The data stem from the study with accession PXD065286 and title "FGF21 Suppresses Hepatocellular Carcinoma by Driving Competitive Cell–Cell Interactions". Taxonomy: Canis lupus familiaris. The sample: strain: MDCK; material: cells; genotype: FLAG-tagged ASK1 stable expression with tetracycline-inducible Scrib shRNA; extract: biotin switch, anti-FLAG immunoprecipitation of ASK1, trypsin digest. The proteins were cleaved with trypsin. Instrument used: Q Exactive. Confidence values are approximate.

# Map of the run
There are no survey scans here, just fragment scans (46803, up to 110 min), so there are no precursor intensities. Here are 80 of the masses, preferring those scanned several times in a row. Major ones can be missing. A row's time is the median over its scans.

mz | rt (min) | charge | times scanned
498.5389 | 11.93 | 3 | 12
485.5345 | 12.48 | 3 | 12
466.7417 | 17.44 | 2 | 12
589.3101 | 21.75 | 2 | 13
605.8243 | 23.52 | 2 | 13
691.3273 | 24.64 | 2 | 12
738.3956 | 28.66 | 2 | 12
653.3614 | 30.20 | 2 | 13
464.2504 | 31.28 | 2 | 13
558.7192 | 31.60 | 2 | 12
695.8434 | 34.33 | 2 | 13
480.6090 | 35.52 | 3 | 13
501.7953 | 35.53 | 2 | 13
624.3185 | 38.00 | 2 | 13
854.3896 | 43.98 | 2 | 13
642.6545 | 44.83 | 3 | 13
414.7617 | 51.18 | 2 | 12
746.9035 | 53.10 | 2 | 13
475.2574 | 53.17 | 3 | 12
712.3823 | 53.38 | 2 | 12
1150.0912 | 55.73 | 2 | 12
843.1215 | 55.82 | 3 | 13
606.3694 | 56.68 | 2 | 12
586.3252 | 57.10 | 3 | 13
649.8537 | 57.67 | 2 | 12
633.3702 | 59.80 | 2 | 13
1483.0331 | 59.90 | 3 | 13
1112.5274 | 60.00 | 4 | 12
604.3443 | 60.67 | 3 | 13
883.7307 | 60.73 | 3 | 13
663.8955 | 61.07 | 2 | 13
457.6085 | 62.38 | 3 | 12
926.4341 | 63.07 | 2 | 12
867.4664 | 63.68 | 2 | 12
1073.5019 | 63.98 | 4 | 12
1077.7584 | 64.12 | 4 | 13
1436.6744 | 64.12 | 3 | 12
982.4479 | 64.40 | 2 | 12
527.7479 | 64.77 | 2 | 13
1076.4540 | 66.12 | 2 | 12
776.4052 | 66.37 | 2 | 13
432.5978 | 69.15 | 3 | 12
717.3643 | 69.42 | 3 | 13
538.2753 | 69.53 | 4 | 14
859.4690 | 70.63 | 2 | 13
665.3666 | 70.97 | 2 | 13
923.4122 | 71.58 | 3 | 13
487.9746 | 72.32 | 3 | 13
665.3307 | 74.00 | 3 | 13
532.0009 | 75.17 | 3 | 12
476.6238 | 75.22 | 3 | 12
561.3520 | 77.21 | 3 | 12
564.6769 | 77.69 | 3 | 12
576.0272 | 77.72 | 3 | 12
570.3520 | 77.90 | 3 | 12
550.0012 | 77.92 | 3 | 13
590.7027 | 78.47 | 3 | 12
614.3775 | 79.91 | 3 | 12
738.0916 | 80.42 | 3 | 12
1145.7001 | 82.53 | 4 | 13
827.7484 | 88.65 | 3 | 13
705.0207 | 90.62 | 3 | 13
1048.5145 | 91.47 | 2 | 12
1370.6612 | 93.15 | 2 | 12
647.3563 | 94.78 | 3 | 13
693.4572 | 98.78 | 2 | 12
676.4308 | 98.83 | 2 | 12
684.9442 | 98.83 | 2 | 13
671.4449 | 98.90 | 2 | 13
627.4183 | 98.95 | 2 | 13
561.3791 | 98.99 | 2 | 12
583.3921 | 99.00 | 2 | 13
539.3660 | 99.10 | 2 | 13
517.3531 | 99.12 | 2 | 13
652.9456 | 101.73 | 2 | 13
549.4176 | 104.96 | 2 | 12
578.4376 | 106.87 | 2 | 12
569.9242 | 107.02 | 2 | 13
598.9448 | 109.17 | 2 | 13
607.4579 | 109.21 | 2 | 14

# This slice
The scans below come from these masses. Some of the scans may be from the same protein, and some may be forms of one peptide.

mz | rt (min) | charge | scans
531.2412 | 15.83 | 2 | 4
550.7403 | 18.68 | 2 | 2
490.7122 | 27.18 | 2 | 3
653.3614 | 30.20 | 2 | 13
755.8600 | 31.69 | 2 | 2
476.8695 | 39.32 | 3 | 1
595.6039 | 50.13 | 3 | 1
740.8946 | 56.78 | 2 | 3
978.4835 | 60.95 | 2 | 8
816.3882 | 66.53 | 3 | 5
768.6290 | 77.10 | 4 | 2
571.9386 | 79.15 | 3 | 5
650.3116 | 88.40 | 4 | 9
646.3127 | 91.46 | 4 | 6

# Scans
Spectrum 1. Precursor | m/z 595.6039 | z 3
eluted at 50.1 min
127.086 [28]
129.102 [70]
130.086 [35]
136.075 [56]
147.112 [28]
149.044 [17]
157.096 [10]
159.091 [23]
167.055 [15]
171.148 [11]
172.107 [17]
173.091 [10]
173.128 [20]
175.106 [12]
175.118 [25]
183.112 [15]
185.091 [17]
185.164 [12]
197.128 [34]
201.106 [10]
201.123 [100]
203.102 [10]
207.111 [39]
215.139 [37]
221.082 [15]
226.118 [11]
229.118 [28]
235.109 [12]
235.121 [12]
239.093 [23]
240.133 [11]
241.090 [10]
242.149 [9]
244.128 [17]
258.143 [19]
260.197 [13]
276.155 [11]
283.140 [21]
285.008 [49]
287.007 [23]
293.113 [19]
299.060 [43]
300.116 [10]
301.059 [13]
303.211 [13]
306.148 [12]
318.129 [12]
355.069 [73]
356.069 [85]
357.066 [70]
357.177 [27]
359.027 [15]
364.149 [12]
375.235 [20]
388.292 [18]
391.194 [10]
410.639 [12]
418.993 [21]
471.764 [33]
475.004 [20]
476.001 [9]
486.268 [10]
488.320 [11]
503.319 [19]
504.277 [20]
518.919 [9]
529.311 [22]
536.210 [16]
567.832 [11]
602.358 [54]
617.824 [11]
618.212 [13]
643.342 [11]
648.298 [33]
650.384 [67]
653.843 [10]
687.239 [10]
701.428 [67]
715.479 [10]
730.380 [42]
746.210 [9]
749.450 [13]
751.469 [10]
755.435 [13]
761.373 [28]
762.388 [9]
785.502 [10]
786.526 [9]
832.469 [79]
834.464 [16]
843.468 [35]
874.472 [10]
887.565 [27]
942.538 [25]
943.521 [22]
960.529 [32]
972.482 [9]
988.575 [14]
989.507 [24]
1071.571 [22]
Assigned peaks:
147.11 → y1 +K
260.20 → y2 +L
388.29 → y3 +K
503.32 → y4 +D
650.38 → y5 +F
749.45 → y6 +V
375.24 → y6^2+
518.92 → y13^3+
536.21 → b5
129.10 → y1-H2O
130.09 → y1-NH3
300.12 → a3
136.08 → imm. Y
Best candidate: DDPHAC[+45.9877]YSTVFDKLK (confidence 90%)
Protein: Albumin (ALB, P02769, Bos taurus), a common contaminant

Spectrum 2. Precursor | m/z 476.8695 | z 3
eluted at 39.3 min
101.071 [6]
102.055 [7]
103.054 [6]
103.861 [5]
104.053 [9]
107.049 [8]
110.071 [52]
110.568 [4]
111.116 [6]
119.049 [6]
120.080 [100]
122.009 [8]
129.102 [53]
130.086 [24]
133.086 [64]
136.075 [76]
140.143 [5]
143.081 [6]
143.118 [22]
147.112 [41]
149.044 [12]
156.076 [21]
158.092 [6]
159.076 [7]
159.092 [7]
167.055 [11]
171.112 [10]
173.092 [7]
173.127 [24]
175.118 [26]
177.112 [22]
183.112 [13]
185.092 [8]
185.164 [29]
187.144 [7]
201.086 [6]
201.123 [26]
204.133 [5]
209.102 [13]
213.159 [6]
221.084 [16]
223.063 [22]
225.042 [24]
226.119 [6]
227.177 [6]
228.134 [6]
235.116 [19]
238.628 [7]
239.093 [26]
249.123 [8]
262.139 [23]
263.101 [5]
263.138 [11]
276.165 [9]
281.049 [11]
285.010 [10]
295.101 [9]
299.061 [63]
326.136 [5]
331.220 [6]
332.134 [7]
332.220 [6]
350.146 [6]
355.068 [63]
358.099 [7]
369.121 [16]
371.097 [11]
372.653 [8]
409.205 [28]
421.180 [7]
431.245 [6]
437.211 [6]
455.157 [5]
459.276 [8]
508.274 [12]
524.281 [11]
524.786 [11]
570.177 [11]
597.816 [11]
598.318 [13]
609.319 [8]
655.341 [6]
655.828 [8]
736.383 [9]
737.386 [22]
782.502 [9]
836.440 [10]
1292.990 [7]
Assigned peaks:
147.11 → y1 +K
262.14 → y2 +D
409.21 → y3 +F
508.27 → y4 +V
609.32 → y5 +T
350.15 → b3 +DPH
421.18 → b4 +A
570.18 → b5 +C[+45.9877]
129.10 → y1-H2O
130.09 → y1-NH3
332.13 → b3-H2O
185.09 → a2
358.10 → int HAC[+45.9877]
110.07 → imm. H
120.08 → imm. F
136.08 → imm. Y
Best candidate: DPHAC[+45.9877]YSTVFDK (confidence 90%)
Protein: Albumin (ALB, P02769, Bos taurus), a common contaminant

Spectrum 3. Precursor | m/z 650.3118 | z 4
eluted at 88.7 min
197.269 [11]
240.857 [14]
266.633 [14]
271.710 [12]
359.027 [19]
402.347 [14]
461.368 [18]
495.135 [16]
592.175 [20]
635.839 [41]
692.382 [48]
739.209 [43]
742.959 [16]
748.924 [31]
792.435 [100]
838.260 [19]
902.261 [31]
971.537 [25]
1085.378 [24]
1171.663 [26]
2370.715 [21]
Assigned peaks:
635.84 → y10^2+
692.38 → y11^2+ +I
748.92 → y12^2+ +L
792.44 → y13^2+ +S
495.14 → b4
739.21 → b6 +ED
902.26 → b7 +Y
592.18 → int PC[+45.9877]TED
Best candidate: M[+15.9949]PC[+45.9877]TEDYLSLILNRLC[+45.9877]VLHEK (confidence 90%)
Protein: Albumin (ALB, P02769, Bos taurus), a common contaminant

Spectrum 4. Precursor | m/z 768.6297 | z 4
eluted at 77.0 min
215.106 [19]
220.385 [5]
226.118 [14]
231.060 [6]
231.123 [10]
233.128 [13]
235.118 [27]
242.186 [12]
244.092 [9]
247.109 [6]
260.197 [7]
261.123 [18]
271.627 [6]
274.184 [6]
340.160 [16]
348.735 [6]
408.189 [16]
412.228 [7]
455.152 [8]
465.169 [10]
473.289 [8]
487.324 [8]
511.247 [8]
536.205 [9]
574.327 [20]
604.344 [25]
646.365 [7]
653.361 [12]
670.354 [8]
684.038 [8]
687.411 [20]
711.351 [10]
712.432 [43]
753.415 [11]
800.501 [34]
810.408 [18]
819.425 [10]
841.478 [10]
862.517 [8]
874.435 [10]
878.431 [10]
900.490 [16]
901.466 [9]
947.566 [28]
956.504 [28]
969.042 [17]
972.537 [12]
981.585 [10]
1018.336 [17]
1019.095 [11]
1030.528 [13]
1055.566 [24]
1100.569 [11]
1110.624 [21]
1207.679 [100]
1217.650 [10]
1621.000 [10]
Assigned peaks:
260.20 → y2 +IK
487.32 → y4 +NL
712.43 → y6 +PQ
841.48 → y7 +E
956.50 → y8 +D
1055.57 → y9 +V
653.36 → y11^2+ +HL
969.04 → y16^2+
646.37 → y16^3+
231.06 → b2 +DD
465.17 → b4 +PH
536.21 → b5 +A
242.19 → y2-H2O
1018.34 → b9-H2O
340.16 → int PQN
455.15 → int PHAC[+45.9877]
Best candidate: DDPHAC[+45.9877]YSTVFDKLKHLVDEPQNLIK (confidence 90%)
Protein: Albumin (ALB, P02769, Bos taurus), a common contaminant

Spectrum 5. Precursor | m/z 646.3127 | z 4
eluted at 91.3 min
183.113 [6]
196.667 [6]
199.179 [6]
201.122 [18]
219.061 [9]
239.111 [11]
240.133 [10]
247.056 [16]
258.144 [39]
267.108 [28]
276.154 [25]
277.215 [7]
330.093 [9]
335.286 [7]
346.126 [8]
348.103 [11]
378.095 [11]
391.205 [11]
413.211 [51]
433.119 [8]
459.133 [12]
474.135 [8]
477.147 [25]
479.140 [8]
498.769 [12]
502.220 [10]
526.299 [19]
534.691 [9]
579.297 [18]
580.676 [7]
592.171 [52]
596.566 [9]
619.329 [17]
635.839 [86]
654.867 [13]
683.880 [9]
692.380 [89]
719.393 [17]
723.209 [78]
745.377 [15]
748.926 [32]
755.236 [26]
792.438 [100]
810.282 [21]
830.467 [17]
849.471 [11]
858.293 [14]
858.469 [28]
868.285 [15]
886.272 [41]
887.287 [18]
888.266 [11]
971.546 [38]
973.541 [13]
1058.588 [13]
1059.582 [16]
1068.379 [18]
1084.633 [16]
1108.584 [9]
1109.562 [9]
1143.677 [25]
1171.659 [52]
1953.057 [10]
Relative to scan 3, this peptide measures about 16.00 Da lighter. Recurring here: that scan's y10^2+, y11^2+, y12^2+ and y13^2+. Moved by the same mass: that scan's b4 to 479.14, b6 to 723.21, b7 to 886.27.
Assigned peaks:
276.15 → y2 +EK
413.21 → y3 +H
526.30 → y4 +L
579.30 → y9^2+
635.84 → y10^2+ +L
692.38 → y11^2+ +I
748.93 → y12^2+ +L
792.44 → y13^2+ +S
378.10 → b3 +MPC[+45.9877]
479.14 → b4 +T
723.21 → b6 +ED
886.27 → b7 +Y
258.14 → y2-H2O
1068.38 → b9-H2O
183.11 → int LS-H2O
201.12 → int LS
219.06 → int PC[+45.9877]-CO
239.11 → int HE-CO
247.06 → int PC[+45.9877]
267.11 → int HE
330.09 → int PC[+45.9877]T-H2O
348.10 → int PC[+45.9877]T
477.15 → int PC[+45.9877]TE
592.17 → int PC[+45.9877]TED
755.24 → int PC[+45.9877]TEDY
Best candidate: MPC[+45.9877]TEDYLSLILNRLC[+45.9877]VLHEK (confidence 90%)
Protein: Albumin (ALB, P02769, Bos taurus), a common contaminant

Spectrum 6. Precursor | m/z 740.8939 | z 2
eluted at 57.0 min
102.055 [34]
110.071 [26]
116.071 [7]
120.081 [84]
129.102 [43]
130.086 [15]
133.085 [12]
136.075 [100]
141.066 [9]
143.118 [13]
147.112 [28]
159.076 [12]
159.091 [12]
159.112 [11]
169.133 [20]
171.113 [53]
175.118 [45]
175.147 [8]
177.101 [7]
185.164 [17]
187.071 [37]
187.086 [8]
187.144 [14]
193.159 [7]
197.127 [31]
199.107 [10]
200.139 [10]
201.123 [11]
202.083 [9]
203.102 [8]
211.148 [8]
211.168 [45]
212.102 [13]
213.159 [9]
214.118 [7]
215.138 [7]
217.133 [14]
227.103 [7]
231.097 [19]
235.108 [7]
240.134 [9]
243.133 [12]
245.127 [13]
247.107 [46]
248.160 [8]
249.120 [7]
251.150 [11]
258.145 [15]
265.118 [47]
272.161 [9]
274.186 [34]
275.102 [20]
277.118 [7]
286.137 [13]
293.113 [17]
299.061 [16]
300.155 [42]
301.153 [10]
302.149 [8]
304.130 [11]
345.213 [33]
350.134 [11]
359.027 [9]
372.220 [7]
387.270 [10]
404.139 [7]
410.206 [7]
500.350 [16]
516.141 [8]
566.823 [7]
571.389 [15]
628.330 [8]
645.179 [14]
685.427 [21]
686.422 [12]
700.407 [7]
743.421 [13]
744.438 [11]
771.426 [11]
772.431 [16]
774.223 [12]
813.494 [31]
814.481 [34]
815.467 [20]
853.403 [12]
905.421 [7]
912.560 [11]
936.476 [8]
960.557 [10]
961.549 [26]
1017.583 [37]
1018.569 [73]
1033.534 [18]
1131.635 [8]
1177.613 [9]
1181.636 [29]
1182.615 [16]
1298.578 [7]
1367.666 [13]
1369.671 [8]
Assigned peaks:
175.12 → y1 +R
274.19 → y2 +V
387.27 → y3 +I
500.35 → y4 +L
571.39 → y5 +A
685.43 → y6 +N
814.48 → y7 +Q(deam)
961.55 → y8 +F
1018.57 → y9 +G
1181.64 → y10 +Y
171.11 → b2 +LG
300.16 → b3 +E
143.12 → a2
272.16 → a3
350.13 → int GEY
102.06 → imm. E
120.08 → imm. F
136.08 → imm. Y
Best candidate: LGEYGFQ(deam)NALIVR (confidence 90%); or LGEYGFQN(deam)ALLVR (confidence 5%)
Protein: Albumin (ALB, P02769, Bos taurus), a common contaminant

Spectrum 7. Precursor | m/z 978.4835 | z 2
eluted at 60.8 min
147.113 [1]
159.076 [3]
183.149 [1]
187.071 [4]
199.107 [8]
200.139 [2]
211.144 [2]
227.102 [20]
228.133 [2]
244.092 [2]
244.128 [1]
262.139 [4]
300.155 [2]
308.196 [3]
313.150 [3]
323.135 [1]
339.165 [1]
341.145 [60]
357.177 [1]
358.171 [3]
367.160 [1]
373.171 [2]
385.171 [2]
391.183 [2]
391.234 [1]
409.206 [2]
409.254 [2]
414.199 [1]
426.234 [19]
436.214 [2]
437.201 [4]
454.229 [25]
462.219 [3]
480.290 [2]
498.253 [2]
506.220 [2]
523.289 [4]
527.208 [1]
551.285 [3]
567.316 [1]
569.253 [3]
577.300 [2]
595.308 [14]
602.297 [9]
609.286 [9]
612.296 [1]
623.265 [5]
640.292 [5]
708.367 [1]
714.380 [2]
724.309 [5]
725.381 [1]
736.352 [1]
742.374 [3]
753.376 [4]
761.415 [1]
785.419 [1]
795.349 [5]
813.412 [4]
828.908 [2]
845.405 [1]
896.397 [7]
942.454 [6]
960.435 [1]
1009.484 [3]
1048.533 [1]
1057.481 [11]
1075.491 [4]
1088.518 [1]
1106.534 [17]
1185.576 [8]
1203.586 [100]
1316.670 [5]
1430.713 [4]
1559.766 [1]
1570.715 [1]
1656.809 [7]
Assigned peaks:
147.11 → y1 +K
262.14 → y2 +D
391.18 → y3 +E
462.22 → y4 +A
609.29 → y5 +F
724.31 → y6 +D
795.35 → y7 +A
896.40 → y8 +T
1009.48 → y9 +L
1106.53 → y10 +P
1203.59 → y11 +P
602.30 → y11^2+
1316.67 → y12 +L
1430.71 → y13 +N
1559.77 → y14 +E
1656.81 → y15 +P
828.91 → y15^2+
187.07 → b2 +DA
300.16 → b3 +I
640.29 → b6 +PEN
753.38 → b7 +L
244.13 → y2-H2O
373.17 → y3-H2O
1088.52 → y10-H2O
1185.58 → y11-H2O
623.27 → b6-NH3
736.35 → b7-NH3
159.08 → a2
612.30 → a6
725.38 → a7
183.15 → int IP-CO
199.11 → int PE-CO
200.14 → int NL-CO
211.14 → int IP
227.10 → int PE
228.13 → int NL
244.09 → int EN
308.20 → int LPP
323.14 → int PEN-H2O
339.17 → int ENL-H2O
341.15 → int PEN
357.18 → int ENL
454.23 → int IPEN
498.25 → int PLTAD
551.29 → int PENLP
595.31 → int PPLTAD
Best candidate: DAIPENLPPLTADFAEDK (confidence 99%)
Protein: Albumin (ALB, P02769, Bos taurus), a common contaminant

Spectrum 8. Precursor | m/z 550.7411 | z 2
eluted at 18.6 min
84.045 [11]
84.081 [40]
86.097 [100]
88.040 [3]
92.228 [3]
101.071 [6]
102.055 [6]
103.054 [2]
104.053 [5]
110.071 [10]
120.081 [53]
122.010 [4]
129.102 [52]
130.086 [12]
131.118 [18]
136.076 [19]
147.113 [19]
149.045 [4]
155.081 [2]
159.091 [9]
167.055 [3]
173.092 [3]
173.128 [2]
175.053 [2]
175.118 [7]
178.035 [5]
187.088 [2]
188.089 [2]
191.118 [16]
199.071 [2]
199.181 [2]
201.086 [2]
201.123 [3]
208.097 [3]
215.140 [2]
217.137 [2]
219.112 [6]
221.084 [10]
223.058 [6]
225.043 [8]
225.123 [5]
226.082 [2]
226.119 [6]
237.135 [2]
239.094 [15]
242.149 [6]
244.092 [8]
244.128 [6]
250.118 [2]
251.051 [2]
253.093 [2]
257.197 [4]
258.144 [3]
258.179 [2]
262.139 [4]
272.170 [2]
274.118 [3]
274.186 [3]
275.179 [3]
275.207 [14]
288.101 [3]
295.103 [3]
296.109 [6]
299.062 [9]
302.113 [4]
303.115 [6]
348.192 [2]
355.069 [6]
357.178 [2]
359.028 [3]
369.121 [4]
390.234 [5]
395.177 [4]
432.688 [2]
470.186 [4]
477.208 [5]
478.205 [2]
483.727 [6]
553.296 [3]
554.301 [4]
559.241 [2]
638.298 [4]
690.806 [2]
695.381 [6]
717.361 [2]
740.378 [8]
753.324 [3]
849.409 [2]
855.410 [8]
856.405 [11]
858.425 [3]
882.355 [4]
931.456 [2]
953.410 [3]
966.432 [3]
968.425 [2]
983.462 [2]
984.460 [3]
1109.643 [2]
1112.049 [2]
Assigned peaks:
147.11 → y1 +K
296.11 → y2 +C[+45.9877]
395.18 → y3 +V
638.30 → y5 +KD
753.32 → y6 +D
953.41 → y8 +AE
477.21 → y8^2+
219.11 → b2 +FA
129.10 → y1-H2O
130.09 → y1-NH3
432.69 → y7-H2O^2+
191.12 → a2
84.05 → imm. E-H2O
84.08 → imm. K-NH3
88.04 → imm. D
102.06 → imm. E
120.08 → imm. F
Best candidate: FAEDKDVC[+45.9877]K (confidence 90%)
Protein: Albumin (ALB, P02769, Bos taurus), a common contaminant

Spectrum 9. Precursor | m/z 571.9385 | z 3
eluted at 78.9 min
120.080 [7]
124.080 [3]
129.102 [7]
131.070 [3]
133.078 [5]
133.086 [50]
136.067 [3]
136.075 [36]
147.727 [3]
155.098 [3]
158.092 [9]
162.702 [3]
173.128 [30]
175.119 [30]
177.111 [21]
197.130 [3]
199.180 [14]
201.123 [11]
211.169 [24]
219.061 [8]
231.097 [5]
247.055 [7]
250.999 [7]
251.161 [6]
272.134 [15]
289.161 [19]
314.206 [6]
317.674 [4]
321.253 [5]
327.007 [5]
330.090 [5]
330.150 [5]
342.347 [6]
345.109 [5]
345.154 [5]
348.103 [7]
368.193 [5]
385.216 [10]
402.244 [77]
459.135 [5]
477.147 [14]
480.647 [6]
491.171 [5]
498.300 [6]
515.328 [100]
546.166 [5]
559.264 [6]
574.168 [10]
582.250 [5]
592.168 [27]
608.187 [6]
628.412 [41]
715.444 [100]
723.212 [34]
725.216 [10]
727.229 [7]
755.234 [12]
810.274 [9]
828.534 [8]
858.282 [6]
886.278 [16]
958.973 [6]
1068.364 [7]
Assigned peaks:
175.12 → y1 +R
289.16 → y2 +N
402.24 → y3 +L
515.33 → y4 +I
628.41 → y5 +L
715.44 → y6 +S
828.53 → y7 +L
608.19 → b5
723.21 → b6 +D
886.28 → b7 +Y
158.09 → y1-NH3
272.13 → y2-NH3
385.22 → y3-NH3
498.30 → y4-NH3
858.28 → a7
173.13 → int LS-CO
201.12 → int LS
219.06 → int PC[+45.9877]-CO
231.10 → int TE
247.06 → int PC[+45.9877]
314.21 → int LSL
330.09 → int PC[+45.9877]T-H2O
348.10 → int PC[+45.9877]T
477.15 → int PC[+45.9877]TE
592.17 → int PC[+45.9877]TED
755.23 → int PC[+45.9877]TEDY
136.08 → imm. Y
Best candidate: MPC[+45.9877]TEDYLSLILNR (confidence 90%)
Protein: Albumin (ALB, P02769, Bos taurus), a common contaminant

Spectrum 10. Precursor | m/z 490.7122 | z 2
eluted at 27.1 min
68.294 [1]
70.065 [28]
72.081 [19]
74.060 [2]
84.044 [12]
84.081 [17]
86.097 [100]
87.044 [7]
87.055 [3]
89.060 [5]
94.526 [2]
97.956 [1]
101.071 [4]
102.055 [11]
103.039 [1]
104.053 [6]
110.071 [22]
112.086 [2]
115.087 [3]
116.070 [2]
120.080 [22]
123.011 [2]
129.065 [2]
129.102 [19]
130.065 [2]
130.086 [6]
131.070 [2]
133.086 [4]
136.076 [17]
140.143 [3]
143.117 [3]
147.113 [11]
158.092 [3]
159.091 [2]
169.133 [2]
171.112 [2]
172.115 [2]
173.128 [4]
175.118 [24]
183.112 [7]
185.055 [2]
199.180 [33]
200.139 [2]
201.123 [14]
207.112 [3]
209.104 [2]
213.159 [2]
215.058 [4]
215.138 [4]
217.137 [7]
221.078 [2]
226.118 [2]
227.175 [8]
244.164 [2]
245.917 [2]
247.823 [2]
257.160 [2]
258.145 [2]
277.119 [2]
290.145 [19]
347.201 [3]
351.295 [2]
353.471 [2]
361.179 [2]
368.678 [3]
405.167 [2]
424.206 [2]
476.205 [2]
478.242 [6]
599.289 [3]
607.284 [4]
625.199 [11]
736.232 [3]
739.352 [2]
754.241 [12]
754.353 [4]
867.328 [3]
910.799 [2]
Assigned peaks:
175.12 → y1 +R
290.15 → y2 +D
405.17 → y3 +D
476.21 → y4 +A
625.20 → y5 +C[+45.9877]
754.24 → y6 +E
867.33 → y7 +L
227.18 → b2 +LL
158.09 → y1-NH3
736.23 → y6-H2O
199.18 → a2
84.04 → imm. E-H2O
86.10 → imm. L/I
102.06 → imm. E
112.09 → imm. R-NH3
Best candidate: LLEC[+45.9877]ADDR (confidence 90%)
Protein: Albumin (ALB, P02769, Bos taurus), a common contaminant

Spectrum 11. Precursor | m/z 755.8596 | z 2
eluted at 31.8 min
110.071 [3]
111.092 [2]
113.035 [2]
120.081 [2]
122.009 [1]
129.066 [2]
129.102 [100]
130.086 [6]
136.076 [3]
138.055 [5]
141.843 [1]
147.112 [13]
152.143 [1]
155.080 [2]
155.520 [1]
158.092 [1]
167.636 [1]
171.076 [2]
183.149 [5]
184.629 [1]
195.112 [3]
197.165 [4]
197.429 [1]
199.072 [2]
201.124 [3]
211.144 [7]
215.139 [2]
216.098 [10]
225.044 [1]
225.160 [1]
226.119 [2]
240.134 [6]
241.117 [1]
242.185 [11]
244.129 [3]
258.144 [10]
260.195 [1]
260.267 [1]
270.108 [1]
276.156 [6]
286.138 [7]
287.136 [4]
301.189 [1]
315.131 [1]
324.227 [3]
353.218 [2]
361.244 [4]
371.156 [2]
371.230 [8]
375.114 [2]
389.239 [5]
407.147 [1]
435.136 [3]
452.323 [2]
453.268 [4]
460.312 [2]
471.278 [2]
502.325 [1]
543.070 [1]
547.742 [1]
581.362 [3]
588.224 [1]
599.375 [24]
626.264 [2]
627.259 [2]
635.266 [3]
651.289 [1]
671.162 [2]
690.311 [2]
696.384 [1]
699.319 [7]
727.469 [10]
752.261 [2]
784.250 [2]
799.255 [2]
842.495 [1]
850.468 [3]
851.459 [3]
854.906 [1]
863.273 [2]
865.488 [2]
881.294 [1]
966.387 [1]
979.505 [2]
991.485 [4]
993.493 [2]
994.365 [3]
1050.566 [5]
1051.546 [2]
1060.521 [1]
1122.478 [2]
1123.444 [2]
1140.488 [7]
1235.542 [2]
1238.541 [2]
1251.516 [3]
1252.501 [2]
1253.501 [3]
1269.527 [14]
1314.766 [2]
Assigned peaks:
147.11 → y1 +K
276.16 → y2 +E
389.24 → y3 +L
502.33 → y4 +L
599.38 → y5 +P
727.47 → y6 +K
842.50 → y7 +D
991.49 → y8 +C[+45.9877]
1140.49 → y9 +C[+45.9877]
1269.53 → y10 +E
635.27 → y10^2+
699.32 → y11^2+ +K
242.19 → b2 +LK
371.23 → b3 +E
784.25 → b6 +C[+45.9877]C[+45.9877]D
1122.48 → b9 +KPL
1235.54 → b10 +L
129.10 → y1-H2O
130.09 → y1-NH3
258.14 → y2-H2O
581.36 → y5-H2O
1123.44 → y9-NH3
1251.52 → y10-H2O
1252.50 → y10-NH3
626.26 → y10-H2O^2+
690.31 → y11-H2O^2+
225.16 → b2-NH3
353.22 → b3-H2O
324.23 → int PLL
452.32 → int KPLL
453.27 → int PLLE
543.07 → int EC[+45.9877]C[+45.9877]D
1253.50 → y10-NH3 iso1
Best candidate: LKEC[+45.9877]C[+45.9877]DKPLLEK (confidence 90%)
Protein: Albumin (ALB, P02769, Bos taurus), a common contaminant

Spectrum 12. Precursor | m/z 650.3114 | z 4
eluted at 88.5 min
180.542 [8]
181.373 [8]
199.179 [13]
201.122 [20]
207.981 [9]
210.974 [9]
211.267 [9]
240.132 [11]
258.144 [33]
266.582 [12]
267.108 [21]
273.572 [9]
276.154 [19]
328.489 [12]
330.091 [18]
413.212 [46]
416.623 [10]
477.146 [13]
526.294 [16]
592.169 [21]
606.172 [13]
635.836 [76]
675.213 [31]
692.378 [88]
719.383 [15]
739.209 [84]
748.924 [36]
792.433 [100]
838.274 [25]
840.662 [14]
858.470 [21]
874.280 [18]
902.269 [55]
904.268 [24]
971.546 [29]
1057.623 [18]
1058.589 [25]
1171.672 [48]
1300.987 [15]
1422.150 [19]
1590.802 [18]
The same precursor as scan 3 and at about the same time. Shared peaks include scan 3's b6, b7, y10^2+, y11^2+, y12^2+ and y13^2+.
Assigned peaks:
276.15 → y2 +EK
413.21 → y3 +H
526.29 → y4 +L
635.84 → y10^2+
692.38 → y11^2+ +I
748.92 → y12^2+ +L
792.43 → y13^2+ +S
739.21 → b6
902.27 → b7 +Y
258.14 → y2-H2O
330.09 → b3-CH4SO
606.17 → b5-H2O
838.27 → b7-CH4SO
201.12 → int LS
267.11 → int HE
477.15 → int PC[+45.9877]TE
592.17 → int PC[+45.9877]TED
Best candidate: M[+15.9949]PC[+45.9877]TEDYLSLILNRLC[+45.9877]VLHEK (confidence 90%)
Protein: Albumin (ALB, P02769, Bos taurus), a common contaminant

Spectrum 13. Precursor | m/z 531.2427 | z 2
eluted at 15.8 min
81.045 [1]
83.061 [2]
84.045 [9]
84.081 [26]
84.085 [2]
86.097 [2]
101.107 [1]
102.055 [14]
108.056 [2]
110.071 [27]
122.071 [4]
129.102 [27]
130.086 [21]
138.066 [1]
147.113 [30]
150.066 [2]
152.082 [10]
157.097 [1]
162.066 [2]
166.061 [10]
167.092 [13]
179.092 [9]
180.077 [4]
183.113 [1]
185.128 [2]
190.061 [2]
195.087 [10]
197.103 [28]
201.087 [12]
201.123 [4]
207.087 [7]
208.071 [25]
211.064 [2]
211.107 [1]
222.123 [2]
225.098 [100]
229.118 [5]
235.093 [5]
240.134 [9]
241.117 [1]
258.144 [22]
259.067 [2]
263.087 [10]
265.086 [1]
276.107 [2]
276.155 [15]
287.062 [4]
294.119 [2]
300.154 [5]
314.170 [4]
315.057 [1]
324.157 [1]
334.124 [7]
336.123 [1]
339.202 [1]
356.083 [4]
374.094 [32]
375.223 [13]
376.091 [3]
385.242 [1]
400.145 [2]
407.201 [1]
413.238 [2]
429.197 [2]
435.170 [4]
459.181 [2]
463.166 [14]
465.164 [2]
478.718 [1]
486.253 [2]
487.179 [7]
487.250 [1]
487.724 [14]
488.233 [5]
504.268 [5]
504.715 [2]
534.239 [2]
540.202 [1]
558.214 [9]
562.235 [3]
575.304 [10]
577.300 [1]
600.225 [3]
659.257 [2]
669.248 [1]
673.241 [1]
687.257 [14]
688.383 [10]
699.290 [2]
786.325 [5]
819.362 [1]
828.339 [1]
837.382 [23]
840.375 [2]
Assigned peaks:
147.11 → y1 +K
276.16 → y2 +E
375.22 → y3 +V
504.27 → y4 +E
575.30 → y5 +A
688.38 → y6 +I
837.38 → y7 +C[+45.9877]
487.72 → y8^2+ +H
225.10 → b2 +SH
374.09 → b3 +C[+45.9877]
487.18 → b4 +I
558.21 → b5 +A
687.26 → b6 +E
786.33 → b7 +V
129.10 → y1-H2O
130.09 → y1-NH3
258.14 → y2-H2O
486.25 → y4-H2O
478.72 → y8-H2O^2+
207.09 → b2-H2O
356.08 → b3-H2O
540.20 → b5-H2O
669.25 → b6-H2O
197.10 → a2
459.18 → a4
185.13 → int IA
201.09 → int AE
201.12 → int EV-CO
211.11 → int EV-H2O
229.12 → int EV
235.09 → int C[+45.9877]I-CO
259.07 → int HC[+45.9877]-CO
263.09 → int C[+45.9877]I
287.06 → int HC[+45.9877]
300.15 → int AEV
314.17 → int IAE
334.12 → int C[+45.9877]IA
400.15 → int HC[+45.9877]I
413.24 → int IAEV
429.20 → int AEVE
463.17 → int C[+45.9877]IAE
84.05 → imm. E-H2O
84.08 → imm. K-NH3
86.10 → imm. L/I
101.11 → imm. K
102.06 → imm. E
110.07 → imm. H
Best candidate: SHC[+45.9877]IAEVEK (confidence 90%)
Protein: Albumin (ALB, P02769, Bos taurus), a common contaminant

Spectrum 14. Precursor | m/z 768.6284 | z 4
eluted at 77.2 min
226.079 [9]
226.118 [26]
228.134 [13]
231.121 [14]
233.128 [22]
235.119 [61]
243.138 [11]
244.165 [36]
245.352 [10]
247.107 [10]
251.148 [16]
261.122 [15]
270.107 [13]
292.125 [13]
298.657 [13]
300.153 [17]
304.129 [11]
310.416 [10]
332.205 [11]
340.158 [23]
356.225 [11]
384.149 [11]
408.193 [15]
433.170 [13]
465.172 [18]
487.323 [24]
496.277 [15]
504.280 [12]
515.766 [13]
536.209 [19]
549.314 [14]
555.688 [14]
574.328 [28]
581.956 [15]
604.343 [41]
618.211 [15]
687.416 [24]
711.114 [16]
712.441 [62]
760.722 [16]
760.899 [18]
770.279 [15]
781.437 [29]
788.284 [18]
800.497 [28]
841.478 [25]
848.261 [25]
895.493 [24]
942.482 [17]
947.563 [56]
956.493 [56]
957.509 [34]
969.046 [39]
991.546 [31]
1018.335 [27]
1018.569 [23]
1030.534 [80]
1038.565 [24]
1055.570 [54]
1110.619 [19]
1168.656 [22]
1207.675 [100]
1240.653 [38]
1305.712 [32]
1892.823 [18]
The same precursor as scan 4 and at about the same time. The peaks in common include scan 4's b4, b5, y4, y6, y7, y9 and y16^2+.
Assigned peaks:
487.32 → y4
244.17 → y4^2+
712.44 → y6 +PQ
841.48 → y7 +E
1055.57 → y9 +VD
1168.66 → y10 +L
1305.71 → y11 +H
969.05 → y16^2+
1018.57 → y17^2+ +V
711.11 → y24^4+
465.17 → b4
536.21 → b5 +A
848.26 → b7 +C[+45.9877]Y
1018.34 → b9-H2O
504.28 → int FDKL
618.21 → int PHAC[+45.9877]Y
Best candidate: DDPHAC[+45.9877]YSTVFDKLKHLVDEPQNLIK (confidence 90%)
Protein: Albumin (ALB, P02769, Bos taurus), a common contaminant

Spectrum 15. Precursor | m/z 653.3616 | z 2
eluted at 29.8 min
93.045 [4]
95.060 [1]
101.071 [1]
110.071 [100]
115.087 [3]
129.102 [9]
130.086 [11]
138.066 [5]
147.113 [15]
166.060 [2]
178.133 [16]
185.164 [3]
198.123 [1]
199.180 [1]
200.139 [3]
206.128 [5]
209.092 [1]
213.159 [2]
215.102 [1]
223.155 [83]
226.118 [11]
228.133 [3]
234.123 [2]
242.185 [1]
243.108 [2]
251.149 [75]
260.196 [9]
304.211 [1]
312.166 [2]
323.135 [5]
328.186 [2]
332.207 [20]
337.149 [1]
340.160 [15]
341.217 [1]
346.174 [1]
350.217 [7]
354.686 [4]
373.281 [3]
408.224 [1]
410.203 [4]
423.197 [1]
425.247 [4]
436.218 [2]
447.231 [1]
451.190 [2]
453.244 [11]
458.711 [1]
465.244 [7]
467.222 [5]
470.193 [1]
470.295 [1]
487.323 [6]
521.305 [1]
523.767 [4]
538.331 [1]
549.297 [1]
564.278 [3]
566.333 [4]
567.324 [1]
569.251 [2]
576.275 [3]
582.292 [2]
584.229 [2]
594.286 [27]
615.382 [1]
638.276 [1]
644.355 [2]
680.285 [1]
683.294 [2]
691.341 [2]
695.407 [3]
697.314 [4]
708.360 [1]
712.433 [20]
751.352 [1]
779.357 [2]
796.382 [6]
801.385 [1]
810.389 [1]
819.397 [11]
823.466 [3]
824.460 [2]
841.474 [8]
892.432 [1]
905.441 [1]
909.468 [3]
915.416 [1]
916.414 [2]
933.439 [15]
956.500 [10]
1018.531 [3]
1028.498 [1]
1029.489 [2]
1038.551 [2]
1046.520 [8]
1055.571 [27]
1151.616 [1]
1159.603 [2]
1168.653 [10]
Compared with scan 14, the neutral mass is about 1765.78 Da lighter. Shared peaks include that scan's y4, y6, y7, y9 and y10.
Assigned peaks:
147.11 → y1 +K
260.20 → y2 +I
373.28 → y3 +L
487.32 → y4 +N
615.38 → y5 +Q
712.43 → y6 +P
841.47 → y7 +E
956.50 → y8 +D
1055.57 → y9 +V
1168.65 → y10 +L
251.15 → b2 +HL
350.22 → b3 +V
465.24 → b4 +D
594.29 → b5 +E
691.34 → b6 +P
346.17 → b6^2+
819.40 → b7 +Q
410.20 → b7^2+
933.44 → b8 +N
467.22 → b8^2+
1046.52 → b9 +L
523.77 → b9^2+
1159.60 → b10 +I
129.10 → y1-H2O
130.09 → y1-NH3
242.19 → y2-H2O
470.30 → y4-NH3
695.41 → y6-NH3
823.47 → y7-H2O
1038.55 → y9-NH3
332.21 → b3-H2O
447.23 → b4-H2O
576.28 → b5-H2O
801.39 → b7-H2O
916.41 → b8-NH3
458.71 → b8-NH3^2+
1029.49 → b9-NH3
223.16 → a2
905.44 → a8
1018.53 → a9
644.36 → prec-H2O^2+
185.16 → int LV-CO
198.12 → int PQ-CO
200.14 → int NL-CO
213.16 → int LV
215.10 → int VD
226.12 → int PQ
228.13 → int NL
243.11 → int QN
328.19 → int LVD
340.16 → int PQN
341.22 → int NLI
453.24 → int PQNL
101.07 → imm. Q
110.07 → imm. H
Best candidate: HLVDEPQNLIK (confidence 99%)
Protein: Albumin (ALB, P02769, Bos taurus), a common contaminant

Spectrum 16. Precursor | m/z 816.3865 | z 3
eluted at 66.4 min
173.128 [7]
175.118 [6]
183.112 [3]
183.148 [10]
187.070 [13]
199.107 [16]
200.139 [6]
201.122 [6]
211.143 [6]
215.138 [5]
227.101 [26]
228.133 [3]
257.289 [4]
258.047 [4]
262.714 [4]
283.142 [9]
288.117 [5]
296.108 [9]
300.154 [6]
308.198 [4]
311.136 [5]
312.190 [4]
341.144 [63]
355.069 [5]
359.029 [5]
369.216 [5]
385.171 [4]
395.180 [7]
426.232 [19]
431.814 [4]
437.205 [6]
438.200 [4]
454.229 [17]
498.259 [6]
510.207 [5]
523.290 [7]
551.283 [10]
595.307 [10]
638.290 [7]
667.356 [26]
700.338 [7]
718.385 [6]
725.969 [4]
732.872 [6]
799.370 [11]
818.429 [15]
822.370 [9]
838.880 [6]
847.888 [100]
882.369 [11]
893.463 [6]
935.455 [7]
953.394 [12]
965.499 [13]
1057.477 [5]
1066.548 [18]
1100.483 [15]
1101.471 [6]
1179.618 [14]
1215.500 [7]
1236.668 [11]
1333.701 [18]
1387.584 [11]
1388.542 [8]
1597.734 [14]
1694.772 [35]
Relative to scan 8, this peptide measures about 1346.67 Da heavier. Recurring here: that scan's y2, y3, y5 and y8.
Assigned peaks:
296.11 → y2 +C[+45.9877]K
395.18 → y3 +V
510.21 → y4 +D
638.29 → y5 +K
882.37 → y7 +ED
953.39 → y8 +A
1100.48 → y9 +F
1215.50 → y10 +D
1387.58 → y12 +TA
1597.73 → y14 +PL
799.37 → y14^2+
1694.77 → y15 +P
847.89 → y15^2+
187.07 → b2 +DA
300.15 → b3 +I
311.14 → y5-NH3^2+
838.88 → y15-H2O^2+
288.12 → int TAD
308.20 → int LPP
312.19 → int PLT
341.14 → int PEN
454.23 → int IPEN
498.26 → int PLTAD
551.28 → int PENLP
595.31 → int PPLTAD
Best candidate: DAIPENLPPLTADFAEDKDVC[+45.9877]K (confidence 90%)
Protein: Albumin (ALB, P02769, Bos taurus), a common contaminant

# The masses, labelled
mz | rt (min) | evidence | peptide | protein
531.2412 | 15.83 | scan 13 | SHC[+45.9877]IAEVEK | ALB of Bos taurus, a contaminant
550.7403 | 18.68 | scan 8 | FAEDKDVC[+45.9877]K | ALB of Bos taurus, a contaminant
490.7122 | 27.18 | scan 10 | LLEC[+45.9877]ADDR | ALB of Bos taurus, a contaminant
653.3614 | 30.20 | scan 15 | HLVDEPQNLIK | ALB of Bos taurus, a contaminant
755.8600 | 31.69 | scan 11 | LKEC[+45.9877]C[+45.9877]DKPLLEK | ALB of Bos taurus, a contaminant
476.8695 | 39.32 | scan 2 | DPHAC[+45.9877]YSTVFDK | ALB of Bos taurus, a contaminant
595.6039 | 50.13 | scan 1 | DDPHAC[+45.9877]YSTVFDKLK | ALB of Bos taurus, a contaminant
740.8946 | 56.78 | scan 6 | LGEYGFQ(deam)NALIVR (site uncertain) | ALB of Bos taurus, a contaminant
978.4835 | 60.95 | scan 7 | DAIPENLPPLTADFAEDK | ALB of Bos taurus, a contaminant
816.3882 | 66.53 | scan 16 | DAIPENLPPLTADFAEDKDVC[+45.9877]K | ALB of Bos taurus, a contaminant
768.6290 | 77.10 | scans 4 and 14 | DDPHAC[+45.9877]YSTVFDKLKHLVDEPQNLIK | ALB of Bos taurus, a contaminant
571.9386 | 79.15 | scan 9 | MPC[+45.9877]TEDYLSLILNR | ALB of Bos taurus, a contaminant
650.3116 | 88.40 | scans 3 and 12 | M[+15.9949]PC[+45.9877]TEDYLSLILNRLC[+45.9877]VLHEK | ALB of Bos taurus, a contaminant
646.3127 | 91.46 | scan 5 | MPC[+45.9877]TEDYLSLILNRLC[+45.9877]VLHEK | ALB of Bos taurus, a contaminant

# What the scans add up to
- Scans 1, 2, 3, 4, 5, 6, 7, 8, 9, 10, 11, 12, 13, 14, 15 and 16: 13 peptides of Albumin (ALB, P02769, Bos taurus), a common contaminant. These scans cover residues 273-280, 298-340, 387-412, 421-433 and 469-489 of its 607 residues.